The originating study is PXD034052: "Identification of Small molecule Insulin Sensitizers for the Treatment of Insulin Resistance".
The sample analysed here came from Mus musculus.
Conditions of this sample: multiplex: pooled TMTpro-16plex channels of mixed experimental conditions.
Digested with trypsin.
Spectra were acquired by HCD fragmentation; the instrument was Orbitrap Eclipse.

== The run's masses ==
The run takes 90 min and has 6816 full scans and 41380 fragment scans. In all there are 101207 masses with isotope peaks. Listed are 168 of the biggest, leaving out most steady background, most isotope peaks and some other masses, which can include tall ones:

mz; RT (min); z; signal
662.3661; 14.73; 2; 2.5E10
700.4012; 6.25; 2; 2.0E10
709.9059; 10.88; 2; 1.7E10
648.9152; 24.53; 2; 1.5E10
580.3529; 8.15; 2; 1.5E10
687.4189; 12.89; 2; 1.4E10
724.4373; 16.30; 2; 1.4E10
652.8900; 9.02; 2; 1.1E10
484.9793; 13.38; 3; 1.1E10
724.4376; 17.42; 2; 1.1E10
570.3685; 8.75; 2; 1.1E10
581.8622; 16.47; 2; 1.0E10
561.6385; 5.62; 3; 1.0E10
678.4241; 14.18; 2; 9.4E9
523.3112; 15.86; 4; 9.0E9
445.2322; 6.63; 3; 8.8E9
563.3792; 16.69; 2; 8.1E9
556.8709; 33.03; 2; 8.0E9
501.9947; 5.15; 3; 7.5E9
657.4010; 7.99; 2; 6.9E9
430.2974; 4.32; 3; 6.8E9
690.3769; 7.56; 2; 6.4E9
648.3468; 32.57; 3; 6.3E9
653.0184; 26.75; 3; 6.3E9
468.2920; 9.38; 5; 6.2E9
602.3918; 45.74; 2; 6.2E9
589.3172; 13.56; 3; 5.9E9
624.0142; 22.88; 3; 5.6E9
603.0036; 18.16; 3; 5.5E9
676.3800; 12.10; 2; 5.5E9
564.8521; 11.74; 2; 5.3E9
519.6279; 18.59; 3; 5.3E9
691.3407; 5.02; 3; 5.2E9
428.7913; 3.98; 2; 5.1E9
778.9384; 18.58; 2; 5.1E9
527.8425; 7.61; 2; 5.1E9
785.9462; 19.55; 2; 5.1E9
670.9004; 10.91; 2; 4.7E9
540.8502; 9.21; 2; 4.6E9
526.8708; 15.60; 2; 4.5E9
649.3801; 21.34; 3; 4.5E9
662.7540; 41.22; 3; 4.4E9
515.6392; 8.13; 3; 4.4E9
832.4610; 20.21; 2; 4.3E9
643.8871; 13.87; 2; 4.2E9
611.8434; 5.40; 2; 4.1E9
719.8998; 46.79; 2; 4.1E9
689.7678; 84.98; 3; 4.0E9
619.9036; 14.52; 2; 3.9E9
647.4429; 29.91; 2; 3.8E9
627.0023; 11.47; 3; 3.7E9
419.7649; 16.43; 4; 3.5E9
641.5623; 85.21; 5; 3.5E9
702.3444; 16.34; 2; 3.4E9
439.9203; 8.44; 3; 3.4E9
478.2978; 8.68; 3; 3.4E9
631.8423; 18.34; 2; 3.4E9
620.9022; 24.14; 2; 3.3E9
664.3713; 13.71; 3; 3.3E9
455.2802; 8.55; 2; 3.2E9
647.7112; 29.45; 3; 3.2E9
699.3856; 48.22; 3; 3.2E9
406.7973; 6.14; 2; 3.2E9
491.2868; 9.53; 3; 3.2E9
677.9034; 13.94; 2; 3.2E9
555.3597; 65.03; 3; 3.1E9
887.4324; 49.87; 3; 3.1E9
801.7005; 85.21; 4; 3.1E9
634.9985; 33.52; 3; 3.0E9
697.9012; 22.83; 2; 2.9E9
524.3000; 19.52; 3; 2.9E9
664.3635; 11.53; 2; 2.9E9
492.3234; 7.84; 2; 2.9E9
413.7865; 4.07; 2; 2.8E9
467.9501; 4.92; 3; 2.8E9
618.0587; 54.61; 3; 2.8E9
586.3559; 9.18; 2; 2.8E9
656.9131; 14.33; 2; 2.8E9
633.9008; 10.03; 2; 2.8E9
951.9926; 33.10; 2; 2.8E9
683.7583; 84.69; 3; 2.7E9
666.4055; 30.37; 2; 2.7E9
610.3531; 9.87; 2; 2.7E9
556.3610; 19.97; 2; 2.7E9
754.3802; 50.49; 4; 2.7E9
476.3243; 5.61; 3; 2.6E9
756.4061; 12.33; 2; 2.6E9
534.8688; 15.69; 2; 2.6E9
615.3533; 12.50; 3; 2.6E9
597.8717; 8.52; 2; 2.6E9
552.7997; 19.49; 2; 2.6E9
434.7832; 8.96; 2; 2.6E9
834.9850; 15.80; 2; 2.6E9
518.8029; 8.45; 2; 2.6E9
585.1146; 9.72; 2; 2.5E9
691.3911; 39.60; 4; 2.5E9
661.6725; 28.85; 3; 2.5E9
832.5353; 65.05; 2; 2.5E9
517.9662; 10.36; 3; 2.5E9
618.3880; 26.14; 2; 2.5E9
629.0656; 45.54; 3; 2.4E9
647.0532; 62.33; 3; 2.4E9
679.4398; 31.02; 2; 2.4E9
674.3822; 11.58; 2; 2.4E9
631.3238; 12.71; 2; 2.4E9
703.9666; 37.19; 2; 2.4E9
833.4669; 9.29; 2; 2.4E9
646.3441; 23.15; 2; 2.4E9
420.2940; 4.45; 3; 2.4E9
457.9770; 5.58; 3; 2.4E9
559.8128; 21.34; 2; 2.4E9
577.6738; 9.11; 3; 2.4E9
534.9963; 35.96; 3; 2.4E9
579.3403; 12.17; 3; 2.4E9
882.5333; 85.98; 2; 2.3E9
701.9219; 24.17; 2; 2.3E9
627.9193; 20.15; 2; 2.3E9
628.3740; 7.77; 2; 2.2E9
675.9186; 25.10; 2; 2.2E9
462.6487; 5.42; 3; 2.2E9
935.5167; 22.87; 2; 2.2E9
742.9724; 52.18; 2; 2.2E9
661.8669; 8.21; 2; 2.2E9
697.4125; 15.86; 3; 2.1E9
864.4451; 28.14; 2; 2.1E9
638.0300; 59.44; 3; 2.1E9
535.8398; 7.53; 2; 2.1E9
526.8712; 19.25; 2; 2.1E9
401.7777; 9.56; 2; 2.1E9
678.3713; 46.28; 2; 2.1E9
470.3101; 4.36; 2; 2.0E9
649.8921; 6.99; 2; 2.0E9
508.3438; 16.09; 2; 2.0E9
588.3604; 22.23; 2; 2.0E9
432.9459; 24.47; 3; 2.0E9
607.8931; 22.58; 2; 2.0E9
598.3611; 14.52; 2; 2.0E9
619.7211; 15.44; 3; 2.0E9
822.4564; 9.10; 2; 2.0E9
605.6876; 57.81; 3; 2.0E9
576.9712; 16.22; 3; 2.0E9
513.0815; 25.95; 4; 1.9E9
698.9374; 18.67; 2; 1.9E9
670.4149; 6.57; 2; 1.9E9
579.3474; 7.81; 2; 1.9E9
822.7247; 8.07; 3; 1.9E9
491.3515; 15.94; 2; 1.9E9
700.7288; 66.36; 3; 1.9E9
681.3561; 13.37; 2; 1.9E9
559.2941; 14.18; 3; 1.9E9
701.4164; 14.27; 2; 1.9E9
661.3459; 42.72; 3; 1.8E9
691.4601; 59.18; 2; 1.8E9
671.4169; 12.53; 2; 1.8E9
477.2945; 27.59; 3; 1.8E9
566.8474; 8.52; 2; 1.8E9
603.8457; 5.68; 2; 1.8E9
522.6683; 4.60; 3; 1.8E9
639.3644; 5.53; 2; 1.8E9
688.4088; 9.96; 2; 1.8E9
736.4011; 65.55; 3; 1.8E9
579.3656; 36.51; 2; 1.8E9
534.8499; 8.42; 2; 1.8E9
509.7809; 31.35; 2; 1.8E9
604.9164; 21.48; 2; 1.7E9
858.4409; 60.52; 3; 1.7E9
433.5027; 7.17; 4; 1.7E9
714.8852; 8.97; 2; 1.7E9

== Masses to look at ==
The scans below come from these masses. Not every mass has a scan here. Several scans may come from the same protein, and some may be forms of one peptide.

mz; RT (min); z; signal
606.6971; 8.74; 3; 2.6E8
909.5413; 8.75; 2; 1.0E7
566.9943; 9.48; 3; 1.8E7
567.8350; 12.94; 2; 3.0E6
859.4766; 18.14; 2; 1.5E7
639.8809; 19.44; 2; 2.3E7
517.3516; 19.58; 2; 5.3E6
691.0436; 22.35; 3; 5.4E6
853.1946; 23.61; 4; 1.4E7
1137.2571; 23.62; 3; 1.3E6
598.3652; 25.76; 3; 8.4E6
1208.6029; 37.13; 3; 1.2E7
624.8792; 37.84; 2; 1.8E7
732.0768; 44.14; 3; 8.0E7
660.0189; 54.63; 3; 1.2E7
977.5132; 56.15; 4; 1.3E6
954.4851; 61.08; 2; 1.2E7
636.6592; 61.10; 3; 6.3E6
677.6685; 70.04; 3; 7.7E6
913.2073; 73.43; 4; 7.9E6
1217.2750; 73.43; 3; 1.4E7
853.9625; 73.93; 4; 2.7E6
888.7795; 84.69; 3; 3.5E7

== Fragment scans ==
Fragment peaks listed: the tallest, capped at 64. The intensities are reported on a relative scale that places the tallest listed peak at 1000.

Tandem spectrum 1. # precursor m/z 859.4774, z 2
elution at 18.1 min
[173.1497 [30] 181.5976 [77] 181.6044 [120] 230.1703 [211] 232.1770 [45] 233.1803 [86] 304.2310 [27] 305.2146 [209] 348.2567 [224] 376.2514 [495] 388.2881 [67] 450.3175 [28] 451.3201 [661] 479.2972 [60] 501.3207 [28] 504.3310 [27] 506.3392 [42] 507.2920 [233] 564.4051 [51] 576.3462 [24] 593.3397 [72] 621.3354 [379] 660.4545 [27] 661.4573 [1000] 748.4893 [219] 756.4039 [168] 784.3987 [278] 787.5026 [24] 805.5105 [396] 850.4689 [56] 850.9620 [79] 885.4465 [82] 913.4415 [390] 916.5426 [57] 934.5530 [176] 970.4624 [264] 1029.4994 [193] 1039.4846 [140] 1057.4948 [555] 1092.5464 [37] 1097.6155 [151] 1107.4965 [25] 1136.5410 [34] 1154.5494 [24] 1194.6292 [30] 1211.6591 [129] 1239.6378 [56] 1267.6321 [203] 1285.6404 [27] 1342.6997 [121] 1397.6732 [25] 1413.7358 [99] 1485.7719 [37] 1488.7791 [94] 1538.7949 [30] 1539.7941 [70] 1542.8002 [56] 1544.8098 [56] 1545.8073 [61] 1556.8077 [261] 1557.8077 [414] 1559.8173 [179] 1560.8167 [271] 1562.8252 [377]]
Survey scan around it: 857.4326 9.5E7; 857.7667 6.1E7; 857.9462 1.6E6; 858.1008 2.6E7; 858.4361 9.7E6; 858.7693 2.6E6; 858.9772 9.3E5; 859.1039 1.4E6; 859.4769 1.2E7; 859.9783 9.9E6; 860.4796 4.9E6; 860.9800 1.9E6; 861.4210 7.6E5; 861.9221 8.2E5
Proposed sequence: [+304.2071]-AMNYEGSPIK[+304.2071], probability 99%
Matched peaks:
305.2146  whole tag
348.2567  a1
376.2514  b1
451.3201  y1
479.2972  a2
507.2920  b2
564.4051  y2
593.3397  a3
621.3354  b3
661.4573  y3
748.4893  y4
756.4039  a4
784.3987  b4
787.5026  y5-H2O
805.5105  y5
850.4689  precursor-H2O^2+
850.9620  precursor-NH3^2+
885.4465  a5
913.4415  b5
916.5426  y6-H2O
934.5530  y6
970.4624  b6
1029.4994  a7
1039.4846  b7-H2O
1057.4948  b7
1097.6155  y7
1136.5410  b8-H2O
1154.5494  b8
1194.6292  y8-NH3
1211.6591  y8
1239.6378  a9
1267.6321  b9
1342.6997  y9

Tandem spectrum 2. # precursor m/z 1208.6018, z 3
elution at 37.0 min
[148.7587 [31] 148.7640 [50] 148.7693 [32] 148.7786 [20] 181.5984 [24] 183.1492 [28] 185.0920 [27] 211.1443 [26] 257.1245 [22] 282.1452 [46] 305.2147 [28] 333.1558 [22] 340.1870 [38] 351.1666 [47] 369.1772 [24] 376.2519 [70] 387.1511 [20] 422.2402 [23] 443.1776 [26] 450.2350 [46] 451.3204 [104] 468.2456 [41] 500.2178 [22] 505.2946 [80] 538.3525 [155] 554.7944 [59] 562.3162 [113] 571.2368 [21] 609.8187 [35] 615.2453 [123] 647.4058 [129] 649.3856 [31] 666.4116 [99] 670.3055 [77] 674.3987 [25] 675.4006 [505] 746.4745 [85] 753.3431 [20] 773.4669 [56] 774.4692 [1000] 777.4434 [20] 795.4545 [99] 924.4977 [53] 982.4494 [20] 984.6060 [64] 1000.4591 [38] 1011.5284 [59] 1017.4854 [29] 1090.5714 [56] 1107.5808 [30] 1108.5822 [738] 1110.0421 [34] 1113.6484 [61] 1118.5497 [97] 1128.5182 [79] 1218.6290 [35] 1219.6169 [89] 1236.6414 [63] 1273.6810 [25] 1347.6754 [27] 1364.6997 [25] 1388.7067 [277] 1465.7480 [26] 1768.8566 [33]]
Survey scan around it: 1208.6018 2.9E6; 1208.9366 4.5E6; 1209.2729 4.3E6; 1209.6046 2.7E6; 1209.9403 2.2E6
Proposed sequence: [+304.2071]-AEGLVPLEC[+57.0215]DPPSSVSDTTQQPSEEQSK[+304.2071], probability 99%
Matched peaks:
183.1492  int PL-CO
185.0920  int PS
211.1443  int PL
257.1245  int QQ
282.1452  int PPS
305.2147  whole tag
340.1870  int PLE
369.1772  int PPSS
376.2519  b1
387.1511  int EEQ
443.1776  int PSEE
451.3204  y1
468.2456  int PPSSV
500.2178  int PLEC[+57.0215]
505.2946  b2
538.3525  y2
554.7944  y7^2+
562.3162  b3
571.2368  int PSEEQ
609.8187  y8-H2O^2+
615.2453  int PLEC[+57.0215]D
647.4058  a4
649.3856  y3-NH3
666.4116  y3
675.4006  b4
746.4745  a5
774.4692  b5
777.4434  y4-H2O
795.4545  y4
924.4977  y5
984.6060  b7
1011.5284  y6
1090.5714  y7-H2O
1108.5822  y7
1110.0421  y18-NH3^2+
1113.6484  b8
1118.5497  y18^2+
1218.6290  y8-H2O
1219.6169  y8-NH3
1236.6414  y8
1273.6810  b9
1347.6754  y9-NH3
1364.6997  y9
1388.7067  b10
1465.7480  y10
1768.8566  y13

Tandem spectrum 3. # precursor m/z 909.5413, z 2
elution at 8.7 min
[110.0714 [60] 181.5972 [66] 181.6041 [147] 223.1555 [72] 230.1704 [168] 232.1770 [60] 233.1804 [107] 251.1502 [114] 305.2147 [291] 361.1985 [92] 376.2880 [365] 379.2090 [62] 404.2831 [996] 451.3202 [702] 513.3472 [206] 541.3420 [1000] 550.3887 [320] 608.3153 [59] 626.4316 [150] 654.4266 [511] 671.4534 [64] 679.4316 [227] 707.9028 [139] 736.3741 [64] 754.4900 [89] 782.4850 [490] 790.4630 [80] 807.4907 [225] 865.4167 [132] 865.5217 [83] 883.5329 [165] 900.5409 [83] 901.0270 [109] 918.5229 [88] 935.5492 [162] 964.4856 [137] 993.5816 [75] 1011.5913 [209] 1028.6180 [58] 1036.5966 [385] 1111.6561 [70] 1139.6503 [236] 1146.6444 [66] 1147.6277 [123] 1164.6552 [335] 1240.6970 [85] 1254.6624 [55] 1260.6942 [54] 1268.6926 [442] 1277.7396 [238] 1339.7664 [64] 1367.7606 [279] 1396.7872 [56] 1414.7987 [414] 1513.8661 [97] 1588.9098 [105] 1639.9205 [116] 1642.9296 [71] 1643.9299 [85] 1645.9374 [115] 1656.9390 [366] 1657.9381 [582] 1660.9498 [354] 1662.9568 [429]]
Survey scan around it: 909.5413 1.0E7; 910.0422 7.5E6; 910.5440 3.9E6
Proposed sequence: [+304.2071]-VHLQTQQEVK[+304.2071], probability 99%
Matched peaks:
110.0714  H immonium
223.1555  int HL-CO
251.1502  int HL
305.2147  whole tag
376.2880  a1
379.2090  int HLQ
404.2831  b1
451.3202  y1
513.3472  a2
541.3420  b2
550.3887  y2
626.4316  a3
654.4266  b3
679.4316  y3
707.9028  y9^2+
754.4900  a4
782.4850  b4
790.4630  y4-NH3
807.4907  y4
865.5217  b5-H2O
883.5329  b5
900.5409  precursor-H2O^2+
901.0270  precursor-NH3^2+
918.5229  y5-NH3
935.5492  y5
993.5816  b6-H2O
1011.5913  b6
1036.5966  y6
1111.6561  a7
1139.6503  b7
1146.6444  y7-H2O
1147.6277  y7-NH3
1164.6552  y7
1240.6970  a8
1268.6926  b8
1277.7396  y8
1339.7664  a9
1367.7606  b9
1396.7872  y9-H2O
1414.7987  y9

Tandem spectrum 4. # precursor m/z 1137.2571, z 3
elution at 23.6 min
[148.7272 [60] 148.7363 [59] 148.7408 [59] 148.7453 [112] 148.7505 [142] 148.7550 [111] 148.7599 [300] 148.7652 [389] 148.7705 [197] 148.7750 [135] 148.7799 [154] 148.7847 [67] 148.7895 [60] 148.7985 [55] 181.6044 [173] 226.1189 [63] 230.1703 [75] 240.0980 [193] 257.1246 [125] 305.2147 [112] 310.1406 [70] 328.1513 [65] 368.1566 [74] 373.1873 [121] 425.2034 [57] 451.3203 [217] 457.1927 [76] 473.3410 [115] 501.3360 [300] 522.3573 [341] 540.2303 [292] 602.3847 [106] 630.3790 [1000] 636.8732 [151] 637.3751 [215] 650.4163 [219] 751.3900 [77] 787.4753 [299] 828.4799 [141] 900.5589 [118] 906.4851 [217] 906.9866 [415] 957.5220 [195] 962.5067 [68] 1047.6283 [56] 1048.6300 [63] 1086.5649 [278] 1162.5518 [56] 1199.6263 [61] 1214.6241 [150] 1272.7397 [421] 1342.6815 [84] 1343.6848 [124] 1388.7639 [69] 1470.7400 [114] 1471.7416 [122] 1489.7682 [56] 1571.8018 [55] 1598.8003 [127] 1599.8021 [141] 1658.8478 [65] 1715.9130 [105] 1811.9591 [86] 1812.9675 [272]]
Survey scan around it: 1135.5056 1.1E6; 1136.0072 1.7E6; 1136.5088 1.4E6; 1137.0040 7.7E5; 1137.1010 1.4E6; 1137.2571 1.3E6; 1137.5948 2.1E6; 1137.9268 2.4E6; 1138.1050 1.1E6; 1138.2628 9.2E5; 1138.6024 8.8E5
Proposed sequence: [+304.2071]-PVEPTEEQQQQPPTEDPQFLHQAK[+304.2071], probability 99%
Matched peaks:
226.1189  int QP
257.1246  int QQ
305.2147  whole tag
310.1406  int EPT-H2O
328.1513  int EPT
373.1873  int PQF
425.2034  int PPTE
451.3203  y1
457.1927  int EPTE
473.3410  a2
501.3360  b2
522.3573  y2
540.2303  int PPTED
602.3847  a3
630.3790  b3
636.8732  y8^2+
637.3751  y8^2+ 13C
650.4163  y3
751.3900  int PQFLHQ
787.4753  y4
828.4799  b5
900.5589  y5
906.4851  y13^2+
906.9866  y13^2+ 13C
957.5220  b6
1047.6283  y6
1048.6300  y6 13C
1086.5649  b7
1214.6241  b8
1272.7397  y8
1342.6815  b9
1343.6848  b9 13C
1470.7400  b10
1471.7416  b10 13C
1598.8003  b11
1599.8021  b11 13C
1811.9591  y13

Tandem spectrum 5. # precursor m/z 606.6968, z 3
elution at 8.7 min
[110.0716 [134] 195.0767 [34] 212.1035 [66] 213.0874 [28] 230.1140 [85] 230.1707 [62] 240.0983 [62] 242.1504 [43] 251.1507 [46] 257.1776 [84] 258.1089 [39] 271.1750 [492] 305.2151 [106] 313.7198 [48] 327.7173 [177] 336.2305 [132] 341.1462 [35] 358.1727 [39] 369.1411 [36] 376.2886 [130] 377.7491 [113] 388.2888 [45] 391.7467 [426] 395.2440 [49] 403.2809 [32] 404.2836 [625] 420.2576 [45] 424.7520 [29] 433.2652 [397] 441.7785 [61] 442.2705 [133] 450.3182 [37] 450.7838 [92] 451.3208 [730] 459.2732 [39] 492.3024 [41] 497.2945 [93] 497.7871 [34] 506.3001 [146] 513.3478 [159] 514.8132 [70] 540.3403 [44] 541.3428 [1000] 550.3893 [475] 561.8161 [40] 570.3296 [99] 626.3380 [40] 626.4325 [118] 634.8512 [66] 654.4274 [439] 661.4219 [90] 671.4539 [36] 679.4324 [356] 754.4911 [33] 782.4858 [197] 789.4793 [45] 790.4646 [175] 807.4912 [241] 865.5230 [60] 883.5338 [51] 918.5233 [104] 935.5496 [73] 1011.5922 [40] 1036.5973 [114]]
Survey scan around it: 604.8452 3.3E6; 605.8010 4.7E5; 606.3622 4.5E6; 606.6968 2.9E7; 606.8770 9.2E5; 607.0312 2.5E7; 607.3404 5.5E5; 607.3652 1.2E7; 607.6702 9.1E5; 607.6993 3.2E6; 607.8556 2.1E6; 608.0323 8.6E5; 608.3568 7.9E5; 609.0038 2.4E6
The same neutral mass as scan 3, at another charge and at about the same time. Recurring here: that scan's b5, b6, y1, y2, y3, y4, y5 and y6.
Proposed sequence: [+304.2071]-VHLQTQQEVK[+304.2071], probability 99%
Matched peaks:
110.0716  H immonium
212.1035  int QT-H2O
230.1140  int QT
240.0983  int QE-H2O
242.1504  int LQ
251.1507  int HL
258.1089  int QE
271.1750  b2^2+
305.2151  whole tag
327.7173  b3^2+
358.1727  int QTQ
376.2886  a1
391.7467  b4^2+
395.2440  y4-H2O^2+
404.2836  b1
433.2652  b5-H2O^2+
442.2705  b5^2+
451.3208  y1
459.2732  y5-H2O^2+
497.2945  b6-H2O^2+
497.7871  b6-NH3^2+
506.3001  b6^2+
513.3478  a2
541.3428  b2
550.3893  y2
561.8161  b7-NH3^2+
570.3296  b7^2+
626.3380  b8-NH3^2+
626.4325  a3
634.8512  b8^2+
654.4274  b3
661.4219  y3-H2O
679.4324  y3
754.4911  a4
782.4858  b4
789.4793  y4-H2O
790.4646  y4-NH3
807.4912  y4
865.5230  b5-H2O
883.5338  b5
918.5233  y5-NH3
935.5496  y5
1011.5922  b6
1036.5973  y6

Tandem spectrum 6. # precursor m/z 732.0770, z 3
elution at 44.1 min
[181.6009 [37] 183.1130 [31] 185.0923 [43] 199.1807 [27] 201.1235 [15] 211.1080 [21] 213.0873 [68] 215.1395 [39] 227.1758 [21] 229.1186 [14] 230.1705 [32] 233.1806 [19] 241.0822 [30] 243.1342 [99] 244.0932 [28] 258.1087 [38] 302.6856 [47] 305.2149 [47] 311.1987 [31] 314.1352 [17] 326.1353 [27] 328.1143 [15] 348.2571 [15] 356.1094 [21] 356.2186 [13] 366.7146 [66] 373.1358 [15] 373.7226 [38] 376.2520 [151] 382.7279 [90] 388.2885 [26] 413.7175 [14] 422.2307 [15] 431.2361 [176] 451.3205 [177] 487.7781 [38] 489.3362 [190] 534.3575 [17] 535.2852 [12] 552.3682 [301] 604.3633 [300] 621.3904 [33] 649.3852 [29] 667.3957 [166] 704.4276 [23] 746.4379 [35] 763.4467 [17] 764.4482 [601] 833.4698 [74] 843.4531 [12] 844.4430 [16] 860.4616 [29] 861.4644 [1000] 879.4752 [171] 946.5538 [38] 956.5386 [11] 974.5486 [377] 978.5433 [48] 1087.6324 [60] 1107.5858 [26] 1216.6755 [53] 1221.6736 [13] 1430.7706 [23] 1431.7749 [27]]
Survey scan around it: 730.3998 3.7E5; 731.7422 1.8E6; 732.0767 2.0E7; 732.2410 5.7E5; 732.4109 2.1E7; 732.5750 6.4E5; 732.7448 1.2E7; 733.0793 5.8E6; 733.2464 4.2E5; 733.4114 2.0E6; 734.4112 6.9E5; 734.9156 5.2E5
Proposed sequence: [+304.2071]-ALDQEIIEVDPDTK[+304.2071], probability 99%
Matched peaks:
185.0923  int DP-CO
199.1807  int II-CO
201.1235  int LD-CO
213.0873  int DP
215.1395  int EI-CO
227.1758  int II
229.1186  int LD
243.1342  int EI
244.0932  int DQ
258.1087  int QE
305.2149  whole tag
314.1352  int PDT
328.1143  int DPD
348.2571  a1
356.2186  int EII
373.1358  int DQE
373.7226  y4-H2O^2+
376.2520  b1
382.7279  y4^2+
431.2361  y5-H2O^2+
451.3205  y1
489.3362  b2
534.3575  y2-H2O
552.3682  y2
604.3633  b3
649.3852  y3-H2O
667.3957  y3
746.4379  y4-H2O
764.4482  y4
833.4698  a5
843.4531  b5-H2O
844.4430  b5-NH3
861.4644  b5
879.4752  y5
946.5538  a6
956.5386  b6-H2O
974.5486  b6
978.5433  y6
1087.6324  b7
1107.5858  y7
1216.6755  b8
1430.7706  b10
1431.7749  b10 13C

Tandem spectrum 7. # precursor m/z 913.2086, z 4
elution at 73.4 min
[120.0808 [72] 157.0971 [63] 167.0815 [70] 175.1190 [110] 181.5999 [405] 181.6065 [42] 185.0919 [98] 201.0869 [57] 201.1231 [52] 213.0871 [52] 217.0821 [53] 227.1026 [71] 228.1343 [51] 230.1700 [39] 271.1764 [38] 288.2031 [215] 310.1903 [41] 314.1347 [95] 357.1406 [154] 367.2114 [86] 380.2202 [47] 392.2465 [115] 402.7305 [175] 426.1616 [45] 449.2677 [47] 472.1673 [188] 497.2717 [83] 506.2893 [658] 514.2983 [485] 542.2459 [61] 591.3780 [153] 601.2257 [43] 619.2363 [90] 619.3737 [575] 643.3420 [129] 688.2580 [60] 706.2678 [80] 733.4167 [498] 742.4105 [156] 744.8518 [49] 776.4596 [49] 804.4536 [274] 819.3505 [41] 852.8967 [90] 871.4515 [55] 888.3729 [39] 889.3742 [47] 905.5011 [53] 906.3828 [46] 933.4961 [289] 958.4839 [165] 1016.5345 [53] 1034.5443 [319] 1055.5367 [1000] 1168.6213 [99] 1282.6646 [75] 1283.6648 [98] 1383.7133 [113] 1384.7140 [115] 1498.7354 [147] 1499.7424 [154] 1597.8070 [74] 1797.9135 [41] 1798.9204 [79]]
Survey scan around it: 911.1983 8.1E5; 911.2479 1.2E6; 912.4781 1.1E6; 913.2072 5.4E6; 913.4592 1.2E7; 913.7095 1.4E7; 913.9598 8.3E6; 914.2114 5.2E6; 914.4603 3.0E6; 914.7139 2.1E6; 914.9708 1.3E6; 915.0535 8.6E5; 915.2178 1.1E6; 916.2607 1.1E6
Proposed sequence: [+304.2071]-SGGINAETPSGDDFSLSLVDTNLPSEVEPELR, probability 99%
Matched peaks:
120.0808  F immonium
157.0971  int PS-CO
167.0815  int PS-H2O
175.1190  y1
185.0919  int PS
201.0869  int AE
201.1231  int SL
217.0821  int DT
227.1026  int EP
228.1343  int IN
271.1764  y2-NH3
288.2031  y2
314.1347  int PSE
357.1406  int PSGD
392.2465  b1
449.2677  b2
472.1673  int PSGDD
497.2717  y4-NH3
506.2893  b3
514.2983  y4
542.2459  int PSEVE
591.3780  a4
619.2363  int PSGDDF
619.3737  b4
643.3420  y5
733.4167  b5
742.4105  y6
776.4596  a6
804.4536  b6
871.4515  y7
905.5011  a7
933.4961  b7
958.4839  y8
1016.5345  b8-H2O
1034.5443  b8
1055.5367  y9
1168.6213  y10
1282.6646  y11
1283.6648  y11 13C
1383.7133  y12
1384.7140  y12 13C
1498.7354  y13
1499.7424  y13 13C
1597.8070  y14
1797.9135  y16
1798.9204  y16 13C

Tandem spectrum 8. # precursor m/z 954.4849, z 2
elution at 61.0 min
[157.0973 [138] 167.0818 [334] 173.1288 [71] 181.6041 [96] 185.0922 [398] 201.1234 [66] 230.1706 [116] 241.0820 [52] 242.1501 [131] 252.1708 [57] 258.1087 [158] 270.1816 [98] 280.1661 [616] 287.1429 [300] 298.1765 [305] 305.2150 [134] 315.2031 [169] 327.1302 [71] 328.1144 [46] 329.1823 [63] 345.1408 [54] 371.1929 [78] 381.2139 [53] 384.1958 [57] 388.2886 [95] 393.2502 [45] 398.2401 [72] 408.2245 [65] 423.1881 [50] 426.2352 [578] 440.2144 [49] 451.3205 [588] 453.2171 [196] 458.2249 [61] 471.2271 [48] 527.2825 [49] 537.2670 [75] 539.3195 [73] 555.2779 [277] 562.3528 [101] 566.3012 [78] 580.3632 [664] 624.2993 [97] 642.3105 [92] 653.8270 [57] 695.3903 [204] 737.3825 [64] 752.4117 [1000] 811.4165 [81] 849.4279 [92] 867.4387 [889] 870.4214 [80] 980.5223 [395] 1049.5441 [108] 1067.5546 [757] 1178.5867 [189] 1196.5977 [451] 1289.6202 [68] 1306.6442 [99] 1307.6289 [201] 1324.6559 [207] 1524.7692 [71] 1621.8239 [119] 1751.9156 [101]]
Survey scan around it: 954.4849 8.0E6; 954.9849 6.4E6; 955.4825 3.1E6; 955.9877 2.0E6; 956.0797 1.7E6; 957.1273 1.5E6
Proposed sequence: [+42.0106]-MLPSLQESLDGDEK[+304.2071], probability 99%
Matched peaks:
157.0973  int PS-CO
167.0818  int PS-H2O
173.1288  int SL-CO
185.0922  int PS
201.1234  int SL
242.1501  int LQ
258.1087  int QE
280.1661  int LPS-H2O
287.1429  b2
298.1765  int LPS
305.2150  whole tag
327.1302  int QES-H2O
329.1823  int SLQ
345.1408  int QES
371.1929  int LQE
384.1958  b3
426.2352  int PSLQ
451.3205  y1
453.2171  b4-H2O
458.2249  int SLQE
471.2271  b4
555.2779  int PSLQE
562.3528  y2-H2O
566.3012  b5-H2O
580.3632  y2
642.3105  int PSLQES
653.8270  y9-H2O^2+
695.3903  y3
752.4117  y4
811.4165  y12^2+
849.4279  y5-H2O
867.4387  y5
980.5223  y6
1049.5441  y7-H2O
1067.5546  y7
1178.5867  y8-H2O
1196.5977  y8
1306.6442  y9-H2O
1307.6289  y9-NH3
1324.6559  y9
1524.7692  y11
1621.8239  y12

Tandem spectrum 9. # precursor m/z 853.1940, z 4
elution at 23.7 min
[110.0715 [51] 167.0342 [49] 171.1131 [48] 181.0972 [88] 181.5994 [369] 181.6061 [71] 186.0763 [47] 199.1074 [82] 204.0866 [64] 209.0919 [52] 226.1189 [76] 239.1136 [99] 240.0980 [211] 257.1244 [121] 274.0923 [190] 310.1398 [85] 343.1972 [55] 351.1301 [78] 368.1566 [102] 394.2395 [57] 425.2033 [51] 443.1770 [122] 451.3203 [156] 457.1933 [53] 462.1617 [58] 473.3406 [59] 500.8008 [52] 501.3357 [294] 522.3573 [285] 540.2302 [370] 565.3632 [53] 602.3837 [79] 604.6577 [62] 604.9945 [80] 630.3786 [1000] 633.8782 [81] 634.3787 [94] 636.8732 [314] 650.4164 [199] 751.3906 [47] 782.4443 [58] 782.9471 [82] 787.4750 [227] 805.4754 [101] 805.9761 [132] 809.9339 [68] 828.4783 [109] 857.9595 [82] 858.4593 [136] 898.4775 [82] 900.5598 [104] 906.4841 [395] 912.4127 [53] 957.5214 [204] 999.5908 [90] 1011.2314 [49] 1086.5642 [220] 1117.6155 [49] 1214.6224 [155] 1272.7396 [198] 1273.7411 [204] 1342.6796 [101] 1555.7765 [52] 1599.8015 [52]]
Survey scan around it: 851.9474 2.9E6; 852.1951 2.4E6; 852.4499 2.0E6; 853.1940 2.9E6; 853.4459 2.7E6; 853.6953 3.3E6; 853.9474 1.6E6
Same neutral mass as scan 4, in a different charge state and at about the same time. Recurring here: scan 4's y1, y2, y3, y4, y5, y8, y8^2+ and y13^2+.
Proposed sequence: [+304.2071]-PVEPTEEQQQQPPTEDPQFLHQAK[+304.2071], probability 99%
Matched peaks:
110.0715  H immonium
171.1131  int PT-CO
181.0972  int PT-H2O
199.1074  int PT
226.1189  int QP
257.1244  int QQ
394.2395  y4^2+
425.2033  int PPTE
443.1770  int PTED
451.3203  y1
457.1933  int EPTE
473.3406  a2
501.3357  b2
522.3573  y2
540.2302  int PPTED
602.3837  a3
604.6577  y13^3+
604.9945  y13^3+ 13C
630.3786  b3
636.8732  y8^2+
650.4164  y3
751.3906  int PQFLHQ
787.4750  y4
828.4783  b5
857.9595  y12^2+
858.4593  y12^2+ 13C
900.5598  y5
906.4841  y13^2+
957.5214  b6
1086.5642  b7
1214.6224  b8
1272.7396  y8
1273.7411  y8 13C
1342.6796  b9

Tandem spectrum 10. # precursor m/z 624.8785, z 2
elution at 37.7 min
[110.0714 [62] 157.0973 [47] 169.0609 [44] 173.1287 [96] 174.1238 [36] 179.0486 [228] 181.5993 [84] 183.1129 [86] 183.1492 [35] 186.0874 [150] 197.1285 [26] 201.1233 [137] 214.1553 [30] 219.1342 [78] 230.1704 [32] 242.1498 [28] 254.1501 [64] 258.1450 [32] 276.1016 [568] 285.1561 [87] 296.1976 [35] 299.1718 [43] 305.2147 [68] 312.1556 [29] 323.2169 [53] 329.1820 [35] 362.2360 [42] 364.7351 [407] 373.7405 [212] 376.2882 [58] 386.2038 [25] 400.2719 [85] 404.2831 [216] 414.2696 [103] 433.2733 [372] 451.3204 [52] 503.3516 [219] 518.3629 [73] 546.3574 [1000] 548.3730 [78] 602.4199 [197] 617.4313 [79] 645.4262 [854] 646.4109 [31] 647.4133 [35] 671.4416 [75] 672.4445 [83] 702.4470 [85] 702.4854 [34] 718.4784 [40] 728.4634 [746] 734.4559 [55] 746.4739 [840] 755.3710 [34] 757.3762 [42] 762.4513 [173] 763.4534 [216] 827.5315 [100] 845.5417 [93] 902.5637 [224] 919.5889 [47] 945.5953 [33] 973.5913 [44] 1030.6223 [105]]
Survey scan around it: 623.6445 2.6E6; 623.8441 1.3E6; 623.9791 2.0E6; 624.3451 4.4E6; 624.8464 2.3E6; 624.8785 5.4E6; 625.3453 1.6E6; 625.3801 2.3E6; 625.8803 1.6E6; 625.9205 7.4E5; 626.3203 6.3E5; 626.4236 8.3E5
Proposed sequence: [+304.2071]-GALVTVGQLS, probability 99%
Matched peaks:
157.0973  int VG
186.0874  int GQ
201.1233  y2-H2O
214.1553  int QL-CO
219.1342  y2
242.1498  int QL
258.1450  int TVG
285.1561  int VGQ
299.1718  int GQL
305.2147  whole tag
329.1820  y3-H2O
362.2360  b1
386.2038  y4-H2O
433.2733  b2
518.3629  a3
546.3574  b3
617.4313  a4
645.4262  b4
718.4784  a5
728.4634  b5-H2O
746.4739  b5
827.5315  b6-H2O
845.5417  b6
902.5637  b7
1030.6223  b8

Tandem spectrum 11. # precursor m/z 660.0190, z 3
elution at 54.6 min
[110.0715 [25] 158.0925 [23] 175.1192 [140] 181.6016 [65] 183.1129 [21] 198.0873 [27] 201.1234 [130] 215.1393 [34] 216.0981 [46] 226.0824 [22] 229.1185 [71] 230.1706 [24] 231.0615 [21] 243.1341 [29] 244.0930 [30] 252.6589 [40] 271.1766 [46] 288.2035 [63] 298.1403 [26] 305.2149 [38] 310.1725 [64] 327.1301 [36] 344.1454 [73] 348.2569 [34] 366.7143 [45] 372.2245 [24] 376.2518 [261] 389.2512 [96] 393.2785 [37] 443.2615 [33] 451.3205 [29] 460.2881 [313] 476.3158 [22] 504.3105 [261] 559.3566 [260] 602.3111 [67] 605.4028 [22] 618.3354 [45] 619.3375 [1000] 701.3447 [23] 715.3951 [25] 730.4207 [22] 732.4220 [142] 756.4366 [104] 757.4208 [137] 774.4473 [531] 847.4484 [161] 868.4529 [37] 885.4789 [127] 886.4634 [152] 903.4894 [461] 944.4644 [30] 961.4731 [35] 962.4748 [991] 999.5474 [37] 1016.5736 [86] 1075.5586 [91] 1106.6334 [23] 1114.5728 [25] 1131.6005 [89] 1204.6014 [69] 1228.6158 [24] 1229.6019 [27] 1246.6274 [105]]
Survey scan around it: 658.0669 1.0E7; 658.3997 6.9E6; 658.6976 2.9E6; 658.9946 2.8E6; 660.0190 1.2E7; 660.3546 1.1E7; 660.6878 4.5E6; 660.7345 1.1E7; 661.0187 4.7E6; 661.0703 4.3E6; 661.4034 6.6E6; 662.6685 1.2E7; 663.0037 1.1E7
Proposed sequence: [+304.2071]-AQDLDDLENTVATLR, probability 99%
Matched peaks:
158.0925  y1-NH3
175.1192  y1
183.1129  int TV-H2O
198.0873  int NT-H2O
201.1234  int TV
215.1393  int TL
216.0981  int NT
229.1185  int DL
231.0615  int DD
243.1341  int LE
244.0930  int QD
271.1766  y2-NH3
288.2035  y2
305.2149  whole tag
344.1454  int DLD
348.2569  a1
372.2245  y3-NH3
376.2518  b1
389.2512  y3
443.2615  y4-NH3
460.2881  y4
476.3158  a2
504.3105  b2
559.3566  y5
602.3111  b3-NH3
619.3375  b3
715.3951  b4-NH3
732.4220  b4
756.4366  y7-H2O
757.4208  y7-NH3
774.4473  y7
847.4484  b5
885.4789  y8-H2O
886.4634  y8-NH3
903.4894  y8
944.4644  b6-H2O
962.4748  b6
999.5474  y9-NH3
1016.5736  y9
1075.5586  b7
1114.5728  y10-NH3
1131.6005  y10
1204.6014  b8
1228.6158  y11-H2O
1229.6019  y11-NH3
1246.6274  y11

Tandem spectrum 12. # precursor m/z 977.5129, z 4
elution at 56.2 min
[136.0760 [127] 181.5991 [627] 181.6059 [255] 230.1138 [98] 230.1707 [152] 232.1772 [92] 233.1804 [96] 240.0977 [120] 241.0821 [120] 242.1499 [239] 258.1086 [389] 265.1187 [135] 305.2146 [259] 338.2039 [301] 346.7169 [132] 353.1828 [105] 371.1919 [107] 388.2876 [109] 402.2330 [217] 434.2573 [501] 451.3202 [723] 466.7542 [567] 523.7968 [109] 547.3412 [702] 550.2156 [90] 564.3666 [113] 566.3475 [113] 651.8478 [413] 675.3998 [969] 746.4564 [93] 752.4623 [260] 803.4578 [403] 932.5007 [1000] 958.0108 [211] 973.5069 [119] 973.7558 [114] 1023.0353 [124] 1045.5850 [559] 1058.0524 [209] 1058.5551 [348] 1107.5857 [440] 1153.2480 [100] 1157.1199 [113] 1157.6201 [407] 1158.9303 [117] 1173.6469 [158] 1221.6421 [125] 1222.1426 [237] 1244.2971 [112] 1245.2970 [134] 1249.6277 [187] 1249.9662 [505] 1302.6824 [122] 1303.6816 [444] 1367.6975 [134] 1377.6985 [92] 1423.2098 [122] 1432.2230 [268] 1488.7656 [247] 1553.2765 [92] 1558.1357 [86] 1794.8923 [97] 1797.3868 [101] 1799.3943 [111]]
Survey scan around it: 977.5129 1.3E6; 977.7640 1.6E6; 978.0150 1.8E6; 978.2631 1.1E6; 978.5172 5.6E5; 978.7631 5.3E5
Proposed sequence: [+304.2071]-ELQQELQEYEVVAESEK[+304.2071]RDENWDK[+304.2071], probability 99%
Matched peaks:
136.0760  Y immonium
230.1138  int QE-CO
240.0977  int QE-H2O
242.1499  int LQ
258.1086  int QE
305.2146  whole tag
353.1828  int QEL-H2O
371.1919  int QEL
434.2573  b1
451.3202  y1
547.3412  b2
550.2156  int QEYE
566.3475  y2
675.3998  b3
803.4578  b4
932.5007  b5
958.0108  y10^2+
1045.5850  b6
1058.0524  y12^2+
1058.5551  y12^2+ 13C
1107.5857  y13^2+
1157.1199  y14^2+
1173.6469  b7
1221.6421  y15^2+
1222.1426  y15^2+ 13C
1302.6824  b8
1367.6975  y17^2+
1423.2098  y18-NH3^2+

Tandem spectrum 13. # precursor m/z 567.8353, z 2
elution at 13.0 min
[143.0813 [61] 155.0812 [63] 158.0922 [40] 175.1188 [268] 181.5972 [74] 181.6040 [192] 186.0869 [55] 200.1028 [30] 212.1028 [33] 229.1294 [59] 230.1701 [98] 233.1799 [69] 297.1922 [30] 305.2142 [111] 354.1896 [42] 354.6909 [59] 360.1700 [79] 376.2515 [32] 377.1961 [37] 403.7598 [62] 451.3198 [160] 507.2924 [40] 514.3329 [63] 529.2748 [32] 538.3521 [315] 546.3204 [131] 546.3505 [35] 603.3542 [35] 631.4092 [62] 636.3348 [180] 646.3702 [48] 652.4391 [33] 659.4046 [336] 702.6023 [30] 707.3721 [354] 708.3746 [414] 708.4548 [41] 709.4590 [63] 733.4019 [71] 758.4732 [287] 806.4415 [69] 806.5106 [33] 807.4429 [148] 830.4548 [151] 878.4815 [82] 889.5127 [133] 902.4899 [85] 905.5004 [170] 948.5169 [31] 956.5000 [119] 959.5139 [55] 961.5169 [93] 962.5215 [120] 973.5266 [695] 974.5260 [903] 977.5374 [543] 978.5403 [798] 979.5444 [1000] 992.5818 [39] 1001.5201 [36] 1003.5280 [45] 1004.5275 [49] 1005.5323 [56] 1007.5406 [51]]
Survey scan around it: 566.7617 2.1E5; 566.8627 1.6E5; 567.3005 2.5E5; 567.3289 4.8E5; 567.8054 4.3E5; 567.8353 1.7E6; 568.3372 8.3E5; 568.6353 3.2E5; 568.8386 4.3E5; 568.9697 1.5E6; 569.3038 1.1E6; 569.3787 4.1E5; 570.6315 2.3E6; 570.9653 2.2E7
Proposed sequence: [+304.2071]-PSGLVMAR, probability 99%
Matched peaks:
158.0922  y1-NH3
175.1188  y1
229.1294  y2-NH3
305.2142  whole tag
360.1700  y3-NH3
377.1961  y3
546.3204  b3
631.4092  a4
646.3702  y6
659.4046  b4
733.4019  y7
758.4732  b5
889.5127  b6

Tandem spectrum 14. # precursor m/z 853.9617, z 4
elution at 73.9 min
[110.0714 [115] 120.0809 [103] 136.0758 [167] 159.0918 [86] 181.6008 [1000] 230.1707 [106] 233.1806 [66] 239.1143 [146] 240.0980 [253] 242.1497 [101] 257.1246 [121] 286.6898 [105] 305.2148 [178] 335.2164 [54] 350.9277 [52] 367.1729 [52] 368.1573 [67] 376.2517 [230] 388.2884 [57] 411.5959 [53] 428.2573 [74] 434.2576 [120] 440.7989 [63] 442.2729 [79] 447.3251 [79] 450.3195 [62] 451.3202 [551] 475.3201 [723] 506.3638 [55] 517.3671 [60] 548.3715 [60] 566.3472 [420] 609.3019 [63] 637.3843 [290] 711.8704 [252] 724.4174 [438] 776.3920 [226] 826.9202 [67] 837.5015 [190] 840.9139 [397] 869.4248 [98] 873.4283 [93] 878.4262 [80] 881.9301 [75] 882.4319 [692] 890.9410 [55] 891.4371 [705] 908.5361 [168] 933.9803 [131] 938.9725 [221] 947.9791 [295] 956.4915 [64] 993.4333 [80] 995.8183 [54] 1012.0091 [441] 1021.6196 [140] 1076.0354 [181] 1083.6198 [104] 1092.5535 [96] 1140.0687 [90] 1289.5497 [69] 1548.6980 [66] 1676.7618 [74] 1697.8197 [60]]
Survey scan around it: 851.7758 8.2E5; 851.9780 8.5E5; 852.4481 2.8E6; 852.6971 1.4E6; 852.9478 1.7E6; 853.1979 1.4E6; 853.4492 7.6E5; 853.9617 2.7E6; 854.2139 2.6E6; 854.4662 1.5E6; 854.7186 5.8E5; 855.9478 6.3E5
Proposed sequence: [+304.2071]-AVPPWVESHDEETIQQQILALSADK[+304.2071], probability 99%
Matched peaks:
110.0714  H immonium
159.0918  W immonium
242.1497  int IQ
257.1246  int QQ
305.2148  whole tag
376.2517  b1
447.3251  a2
451.3202  y1
475.3201  b2
566.3472  y2
609.3019  int PPWVE
637.3843  y3
711.8704  b10^2+
724.4174  y4
776.3920  b11^2+
837.5015  y5
840.9139  b12^2+
882.4319  b13-H2O^2+
891.4371  b13^2+
908.5361  y6
938.9725  b14-H2O^2+
947.9791  b14^2+
1012.0091  b15^2+
1021.6196  y7
1076.0354  b16^2+
1083.6198  b7
1140.0687  b17^2+

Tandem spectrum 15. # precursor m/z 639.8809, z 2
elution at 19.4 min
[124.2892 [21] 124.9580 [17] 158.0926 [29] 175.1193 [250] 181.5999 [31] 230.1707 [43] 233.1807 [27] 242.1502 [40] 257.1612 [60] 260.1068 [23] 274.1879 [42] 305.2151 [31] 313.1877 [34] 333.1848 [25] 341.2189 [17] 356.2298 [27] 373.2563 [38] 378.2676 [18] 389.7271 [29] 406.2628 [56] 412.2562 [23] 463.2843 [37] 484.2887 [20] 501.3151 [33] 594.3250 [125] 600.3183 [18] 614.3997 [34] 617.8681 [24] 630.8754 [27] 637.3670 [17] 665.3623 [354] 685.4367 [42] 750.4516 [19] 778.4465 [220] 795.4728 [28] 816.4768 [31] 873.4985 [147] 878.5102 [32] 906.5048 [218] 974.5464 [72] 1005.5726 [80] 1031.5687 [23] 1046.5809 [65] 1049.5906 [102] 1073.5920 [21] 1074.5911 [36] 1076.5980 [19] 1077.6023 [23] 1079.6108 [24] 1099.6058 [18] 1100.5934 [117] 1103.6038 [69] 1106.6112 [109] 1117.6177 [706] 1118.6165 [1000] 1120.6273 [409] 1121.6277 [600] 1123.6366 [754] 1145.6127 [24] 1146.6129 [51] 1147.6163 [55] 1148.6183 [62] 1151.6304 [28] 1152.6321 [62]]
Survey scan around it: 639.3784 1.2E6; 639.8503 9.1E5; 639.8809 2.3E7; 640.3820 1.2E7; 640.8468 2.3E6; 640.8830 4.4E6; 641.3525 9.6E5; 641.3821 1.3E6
Proposed sequence: [+304.2071]-TGMALQVVR, probability 99%
Matched peaks:
158.0926  y1-NH3
175.1193  y1
257.1612  y2-NH3
260.1068  int GMA
274.1879  y2
305.2151  whole tag
313.1877  int ALQ
341.2189  int LQV
356.2298  y3-NH3
373.2563  y3
378.2676  a1
406.2628  b1
412.2562  int ALQV
463.2843  b2
484.2887  y4-NH3
501.3151  y4
594.3250  b3
614.3997  y5
630.8754  precursor-H2O^2+
637.3670  a4
665.3623  b4
685.4367  y6
750.4516  a5
778.4465  b5
816.4768  y7
873.4985  y8
878.5102  a6
906.5048  b6
1005.5726  b7

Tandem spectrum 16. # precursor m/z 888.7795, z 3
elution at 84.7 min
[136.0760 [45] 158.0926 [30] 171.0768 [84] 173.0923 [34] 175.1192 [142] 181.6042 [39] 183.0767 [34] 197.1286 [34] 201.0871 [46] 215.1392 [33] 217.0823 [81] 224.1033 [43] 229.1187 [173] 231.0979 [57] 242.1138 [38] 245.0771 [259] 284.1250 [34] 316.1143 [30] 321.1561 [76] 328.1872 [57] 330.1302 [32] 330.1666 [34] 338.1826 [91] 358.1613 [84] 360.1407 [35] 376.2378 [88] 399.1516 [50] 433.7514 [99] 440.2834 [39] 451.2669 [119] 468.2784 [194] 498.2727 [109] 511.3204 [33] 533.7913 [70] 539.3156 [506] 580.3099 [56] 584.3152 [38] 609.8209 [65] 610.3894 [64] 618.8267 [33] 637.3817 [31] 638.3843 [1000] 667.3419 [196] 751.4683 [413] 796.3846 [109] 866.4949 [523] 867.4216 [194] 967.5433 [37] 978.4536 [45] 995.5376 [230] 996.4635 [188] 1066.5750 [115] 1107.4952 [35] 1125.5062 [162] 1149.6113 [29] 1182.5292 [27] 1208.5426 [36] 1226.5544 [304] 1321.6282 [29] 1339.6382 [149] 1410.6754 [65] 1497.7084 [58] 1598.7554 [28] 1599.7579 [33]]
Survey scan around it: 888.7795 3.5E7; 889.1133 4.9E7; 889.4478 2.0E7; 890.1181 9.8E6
Proposed sequence: [+304.2071]-YAVLDEATSALTEEAESELYR, probability 99%
Matched peaks:
136.0760  Y immonium
158.0926  y1-NH3
173.0923  int AT
175.1192  y1
183.0767  int EA-H2O
197.1286  int LT-H2O
201.0871  int EA
215.1392  int LT
217.0823  int ES
229.1187  int LD
231.0979  int TE
245.0771  int DE
316.1143  int DEA
321.1561  y2-NH3
328.1872  int VLD
330.1302  int EEA
330.1666  int SEL
338.1826  y2
358.1613  int LDE
360.1407  int TEE
440.2834  a1
451.2669  y3
468.2784  b1
511.3204  a2
539.3156  b2
580.3099  y4
610.3894  a3
638.3843  b3
667.3419  y5
751.4683  b4
796.3846  y6
866.4949  b5
867.4216  y7
967.5433  a6
978.4536  y8-H2O
995.5376  b6
996.4635  y8
1066.5750  b7
1107.4952  y9-H2O
1125.5062  y9
1149.6113  b8-H2O
1208.5426  y10-H2O
1226.5544  y10
1321.6282  y11-H2O
1339.6382  y11
1410.6754  y12
1497.7084  y13
1598.7554  y14
1599.7579  y14 13C

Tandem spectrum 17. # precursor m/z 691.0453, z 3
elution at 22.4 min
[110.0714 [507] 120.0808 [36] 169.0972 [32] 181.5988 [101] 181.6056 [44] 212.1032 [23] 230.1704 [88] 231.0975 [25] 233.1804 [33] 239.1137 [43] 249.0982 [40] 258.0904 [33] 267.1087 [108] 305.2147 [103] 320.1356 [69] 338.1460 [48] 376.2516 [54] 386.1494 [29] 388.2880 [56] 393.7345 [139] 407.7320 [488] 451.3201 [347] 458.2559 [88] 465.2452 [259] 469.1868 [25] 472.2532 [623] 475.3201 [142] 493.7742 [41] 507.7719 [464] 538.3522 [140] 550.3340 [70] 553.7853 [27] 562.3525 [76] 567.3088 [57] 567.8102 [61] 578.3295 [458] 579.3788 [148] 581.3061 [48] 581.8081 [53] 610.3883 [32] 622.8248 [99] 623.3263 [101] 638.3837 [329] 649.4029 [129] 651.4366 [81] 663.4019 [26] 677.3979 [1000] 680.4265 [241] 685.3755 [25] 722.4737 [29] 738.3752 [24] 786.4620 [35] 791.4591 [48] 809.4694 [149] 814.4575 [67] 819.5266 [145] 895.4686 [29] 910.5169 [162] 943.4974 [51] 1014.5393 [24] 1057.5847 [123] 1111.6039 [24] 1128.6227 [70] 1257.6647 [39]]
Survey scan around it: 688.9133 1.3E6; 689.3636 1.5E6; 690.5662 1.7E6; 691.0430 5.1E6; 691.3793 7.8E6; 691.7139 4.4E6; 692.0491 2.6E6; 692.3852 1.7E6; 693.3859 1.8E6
Proposed sequence: [+304.2071]-C[+57.0215]LVHEAFTETQK[+304.2071], probability 99%
Matched peaks:
110.0714  H immonium
120.0808  F immonium
231.0975  int TE
239.1137  int HE-CO
249.0982  int HE-H2O
267.1087  int HE
305.2147  whole tag
320.1356  int HEA-H2O
338.1460  int HEA
407.7320  b4^2+
451.3201  y1
465.2452  b1
472.2532  b5^2+
507.7719  b6^2+
550.3340  a2
562.3525  y2-NH3
578.3295  b2
579.3788  y2
581.3061  b7^2+
581.8081  b7^2+ 13C
622.8248  b8-H2O^2+
623.3263  b8-H2O^2+ 13C
649.4029  a3
663.4019  y3-NH3
677.3979  b3
680.4265  y3
786.4620  a4
791.4591  y4-H2O
809.4694  y4
814.4575  b4
910.5169  y5
943.4974  b5
1014.5393  b6
1057.5847  y6
1111.6039  y7-NH3
1128.6227  y7
1257.6647  y8

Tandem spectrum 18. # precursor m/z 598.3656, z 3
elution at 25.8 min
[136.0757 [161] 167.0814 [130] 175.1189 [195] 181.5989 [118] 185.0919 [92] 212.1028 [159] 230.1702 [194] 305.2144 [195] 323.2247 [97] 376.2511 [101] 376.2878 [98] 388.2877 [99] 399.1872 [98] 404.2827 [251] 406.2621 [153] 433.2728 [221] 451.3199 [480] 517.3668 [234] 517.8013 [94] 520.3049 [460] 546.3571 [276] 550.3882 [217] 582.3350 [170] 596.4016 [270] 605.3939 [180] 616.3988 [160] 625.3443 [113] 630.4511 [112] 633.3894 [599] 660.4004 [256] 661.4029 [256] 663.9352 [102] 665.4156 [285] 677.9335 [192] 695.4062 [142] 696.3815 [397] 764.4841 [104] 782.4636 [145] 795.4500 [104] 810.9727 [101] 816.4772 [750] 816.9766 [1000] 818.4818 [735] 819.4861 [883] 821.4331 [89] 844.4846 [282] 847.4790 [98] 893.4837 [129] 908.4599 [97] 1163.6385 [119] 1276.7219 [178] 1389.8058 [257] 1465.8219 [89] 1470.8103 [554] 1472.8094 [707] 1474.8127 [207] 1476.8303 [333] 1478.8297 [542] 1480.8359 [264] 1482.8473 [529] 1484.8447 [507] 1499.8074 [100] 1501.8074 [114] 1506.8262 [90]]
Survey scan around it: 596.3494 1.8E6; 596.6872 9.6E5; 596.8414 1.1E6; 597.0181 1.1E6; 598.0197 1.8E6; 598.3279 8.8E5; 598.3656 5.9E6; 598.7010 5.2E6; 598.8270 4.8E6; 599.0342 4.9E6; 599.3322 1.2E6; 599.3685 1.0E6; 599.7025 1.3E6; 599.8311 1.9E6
Proposed sequence: [+304.2071]-VIIEK[+304.2071]YYTR, probability 90%
Matched peaks:
136.0757  Y immonium
175.1189  y1
305.2144  whole tag
376.2878  a1
404.2827  b1
517.3668  b2
517.8013  y5^2+
596.4016  b5^2+
630.4511  b3
677.9335  b6^2+
695.4062  y8^2+
1163.6385  y6
1276.7219  y7
1389.8058  y8

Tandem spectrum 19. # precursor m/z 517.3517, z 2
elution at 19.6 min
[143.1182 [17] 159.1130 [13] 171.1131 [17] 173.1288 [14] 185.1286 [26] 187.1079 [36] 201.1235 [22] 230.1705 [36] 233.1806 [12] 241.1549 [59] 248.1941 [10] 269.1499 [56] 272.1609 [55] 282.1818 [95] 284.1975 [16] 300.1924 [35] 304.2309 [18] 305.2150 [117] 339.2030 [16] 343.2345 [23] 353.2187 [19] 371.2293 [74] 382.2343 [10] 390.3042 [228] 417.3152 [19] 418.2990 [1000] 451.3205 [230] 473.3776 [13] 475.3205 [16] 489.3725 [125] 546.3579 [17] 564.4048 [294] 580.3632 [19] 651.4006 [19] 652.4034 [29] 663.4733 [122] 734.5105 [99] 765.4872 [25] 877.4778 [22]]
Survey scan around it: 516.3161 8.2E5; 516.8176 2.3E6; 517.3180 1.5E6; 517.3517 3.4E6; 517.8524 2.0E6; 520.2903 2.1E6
Proposed sequence: VSIAVIK[+304.2071], probability 99%
Matched peaks:
159.1130  a2
187.1079  b2
272.1609  int SIA
282.1818  b3-H2O
284.1975  int IAV
300.1924  b3
305.2150  whole tag
343.2345  a4
353.2187  b4-H2O
371.2293  b4
451.3205  y1
564.4048  y2
663.4733  y3
734.5105  y4

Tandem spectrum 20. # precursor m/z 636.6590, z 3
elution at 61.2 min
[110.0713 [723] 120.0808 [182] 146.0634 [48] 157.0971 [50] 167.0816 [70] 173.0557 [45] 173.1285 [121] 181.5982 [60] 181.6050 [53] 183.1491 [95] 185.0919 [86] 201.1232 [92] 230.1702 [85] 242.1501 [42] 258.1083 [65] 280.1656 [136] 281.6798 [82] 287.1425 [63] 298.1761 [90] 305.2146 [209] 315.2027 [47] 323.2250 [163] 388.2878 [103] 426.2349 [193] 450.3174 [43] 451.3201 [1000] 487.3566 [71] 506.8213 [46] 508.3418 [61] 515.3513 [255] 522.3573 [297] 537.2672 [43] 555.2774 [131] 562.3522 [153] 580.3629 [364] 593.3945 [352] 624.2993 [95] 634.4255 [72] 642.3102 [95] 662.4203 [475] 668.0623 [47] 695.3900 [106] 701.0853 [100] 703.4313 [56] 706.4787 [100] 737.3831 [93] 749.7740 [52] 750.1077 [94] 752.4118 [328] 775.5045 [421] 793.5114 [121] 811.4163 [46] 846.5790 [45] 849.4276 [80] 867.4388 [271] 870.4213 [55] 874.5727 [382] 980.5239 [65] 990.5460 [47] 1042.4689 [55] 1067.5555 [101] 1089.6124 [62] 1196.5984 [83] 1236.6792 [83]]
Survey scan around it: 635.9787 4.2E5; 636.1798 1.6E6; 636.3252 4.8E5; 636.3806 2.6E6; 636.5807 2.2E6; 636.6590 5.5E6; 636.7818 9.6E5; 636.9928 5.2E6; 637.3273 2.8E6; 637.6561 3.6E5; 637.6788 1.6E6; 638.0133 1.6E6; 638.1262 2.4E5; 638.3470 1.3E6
The same neutral mass as scan 8, in a different charge state and at about the same time. Shared peaks include that scan's y2, y3, y4, y5, y6, y7, y8 and y12^2+.
Proposed sequence: [+42.0106]-MLPSLQESLDGDEK[+304.2071], probability 99%
Matched peaks:
146.0634  a1
280.1656  int LPS-H2O
281.6798  y2-H2O^2+
287.1425  b2
298.1761  int LPS
305.2146  whole tag
426.2349  int PSLQ
451.3201  y1
555.2774  int PSLQE
562.3522  y2-H2O
580.3629  y2
642.3102  int PSLQES
695.3900  y3
752.4118  y4
811.4163  y12^2+
849.4276  y5-H2O
867.4388  y5
980.5239  y6
1067.5555  y7
1196.5984  y8

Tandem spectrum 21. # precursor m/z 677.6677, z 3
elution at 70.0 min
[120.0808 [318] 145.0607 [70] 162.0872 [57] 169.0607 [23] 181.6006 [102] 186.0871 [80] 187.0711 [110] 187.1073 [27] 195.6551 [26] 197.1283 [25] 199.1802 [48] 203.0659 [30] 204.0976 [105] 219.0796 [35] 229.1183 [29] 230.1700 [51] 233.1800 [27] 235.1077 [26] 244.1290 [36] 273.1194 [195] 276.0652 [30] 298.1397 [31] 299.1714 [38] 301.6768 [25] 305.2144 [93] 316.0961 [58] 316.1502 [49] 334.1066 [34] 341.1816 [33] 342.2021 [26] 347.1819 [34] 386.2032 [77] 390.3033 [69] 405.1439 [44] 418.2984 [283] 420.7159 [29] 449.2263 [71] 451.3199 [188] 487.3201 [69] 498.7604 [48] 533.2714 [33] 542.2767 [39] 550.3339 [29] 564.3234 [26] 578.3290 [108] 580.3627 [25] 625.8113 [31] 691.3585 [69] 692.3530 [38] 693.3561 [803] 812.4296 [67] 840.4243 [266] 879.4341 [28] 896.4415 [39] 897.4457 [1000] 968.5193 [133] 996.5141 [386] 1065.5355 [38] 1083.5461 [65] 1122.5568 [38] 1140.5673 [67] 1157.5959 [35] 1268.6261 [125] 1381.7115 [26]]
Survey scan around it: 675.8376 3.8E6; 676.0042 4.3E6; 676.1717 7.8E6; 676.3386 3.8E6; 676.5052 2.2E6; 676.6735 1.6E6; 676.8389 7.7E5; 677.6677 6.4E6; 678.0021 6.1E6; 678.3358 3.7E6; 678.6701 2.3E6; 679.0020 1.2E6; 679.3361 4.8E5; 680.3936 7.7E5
Proposed sequence: [+304.2071]-LC[+57.0215]DFGVSGQLIDSMAN, probability 99%
Matched peaks:
120.0808  F immonium
145.0607  int SG
186.0871  y2-H2O
187.0711  y2-NH3
187.1073  int VS
203.0659  int DS
204.0976  y2
219.0796  int SM
229.1183  int ID
244.1290  int GVS
273.1194  int SGQ
276.0652  int C[+57.0215]D
298.1397  int IDS-H2O
299.1714  int GQL
305.2144  whole tag
316.0961  int DSM-H2O
316.1502  int IDS
334.1066  int DSM
342.2021  int LID
386.2032  int SGQL
390.3033  a1
405.1439  y4-NH3
418.2984  b1
550.3339  a2
578.3290  b2
693.3561  b3
812.4296  a4
840.4243  b4
879.4341  b5-H2O
897.4457  b5
968.5193  a6
996.5141  b6
1065.5355  b7-H2O
1083.5461  b7
1122.5568  b8-H2O
1140.5673  b8
1268.6261  b9
1381.7115  b10

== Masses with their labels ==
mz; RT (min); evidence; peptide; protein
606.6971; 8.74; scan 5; [+304.2071]-VHLQTQQEVK[+304.2071]; Slc25a10
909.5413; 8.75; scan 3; [+304.2071]-VHLQTQQEVK[+304.2071]; Slc25a10
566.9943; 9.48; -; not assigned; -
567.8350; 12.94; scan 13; [+304.2071]-PSGLVMAR; Map2k1
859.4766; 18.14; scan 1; [+304.2071]-AMNYEGSPIK[+304.2071]; Npm1
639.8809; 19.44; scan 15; [+304.2071]-TGMALQVVR; Slc25a10
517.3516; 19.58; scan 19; VSIAVIK[+304.2071]; Map2k1
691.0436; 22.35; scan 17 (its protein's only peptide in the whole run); [+304.2071]-C[+57.0215]LVHEAFTETQK[+304.2071]; Samd4a (rests on one peptide)
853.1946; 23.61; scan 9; [+304.2071]-PVEPTEEQQQQPPTEDPQFLHQAK[+304.2071]; Syap1
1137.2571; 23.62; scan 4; [+304.2071]-PVEPTEEQQQQPPTEDPQFLHQAK[+304.2071]; Syap1
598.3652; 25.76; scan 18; [+304.2071]-VIIEK[+304.2071]YYTR; Rps17
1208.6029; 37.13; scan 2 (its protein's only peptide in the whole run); [+304.2071]-AEGLVPLEC[+57.0215]DPPSSVSDTTQQPSEEQSK[+304.2071]; Zfand6 (rests on one peptide)
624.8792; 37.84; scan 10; [+304.2071]-GALVTVGQLS; Slc25a10
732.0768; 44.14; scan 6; [+304.2071]-ALDQEIIEVDPDTK[+304.2071]; Rps17
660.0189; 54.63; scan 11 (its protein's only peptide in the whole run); [+304.2071]-AQDLDDLENTVATLR; Lztfl1 (rests on one peptide)
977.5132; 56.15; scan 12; [+304.2071]-ELQQELQEYEVVAESEK[+304.2071]RDENWDK[+304.2071]; Syap1
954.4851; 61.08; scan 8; [+42.0106]-MLPSLQESLDGDEK[+304.2071]; Protein Njmu-R1 (Q9CYI0)
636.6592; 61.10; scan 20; [+42.0106]-MLPSLQESLDGDEK[+304.2071]; Protein Njmu-R1 (Q9CYI0)
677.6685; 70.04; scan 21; [+304.2071]-LC[+57.0215]DFGVSGQLIDSMAN; Map2k1 (or a close relative)
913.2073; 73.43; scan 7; [+304.2071]-SGGINAETPSGDDFSLSLVDTNLPSEVEPELR; Protein Njmu-R1 (Q9CYI0)
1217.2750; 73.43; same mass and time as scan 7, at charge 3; [+304.2071]-SGGINAETPSGDDFSLSLVDTNLPSEVEPELR; Protein Njmu-R1 (Q9CYI0)
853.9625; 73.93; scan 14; [+304.2071]-AVPPWVESHDEETIQQQILALSADK[+304.2071]; Syap1
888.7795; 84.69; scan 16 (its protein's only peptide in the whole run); [+304.2071]-YAVLDEATSALTEEAESELYR; Abcd4 (rests on one peptide)

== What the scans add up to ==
- Scans 3, 5, 10 and 15: 3 peptides of Mitochondrial dicarboxylate carrier (Slc25a10, Q9QZD8). These scans cover residues 31-40, 44-52 and 170-179 of its 287 residues.
- Scans 4, 9, 12 and 14: 3 peptides of Synapse-associated protein 1 (Syap1, Q9D5V6). These scans cover residues 46-69, 137-161 and 333-356 of its 365 residues.
- Scans 6 and 18: 2 peptides of Small ribosomal subunit protein eS17 (Rps17, P63276). These scans cover residues 15-23 and 90-103 of its 135 residues.
- Scans 7, 8 and 20: 2 peptides of Protein Njmu-R1 (Q9CYI0). These scans cover residues 1-14 and 60-91 of its 393 residues.
- Scans 13, 19 and 21: 3 peptides of Dual specificity mitogen-activated protein kinase kinase 1 (Map2k1, P31938). These scans cover residues 89-96, 169-175 and 206-221 of its 393 residues. 1 of the peptides could also come from a close relative.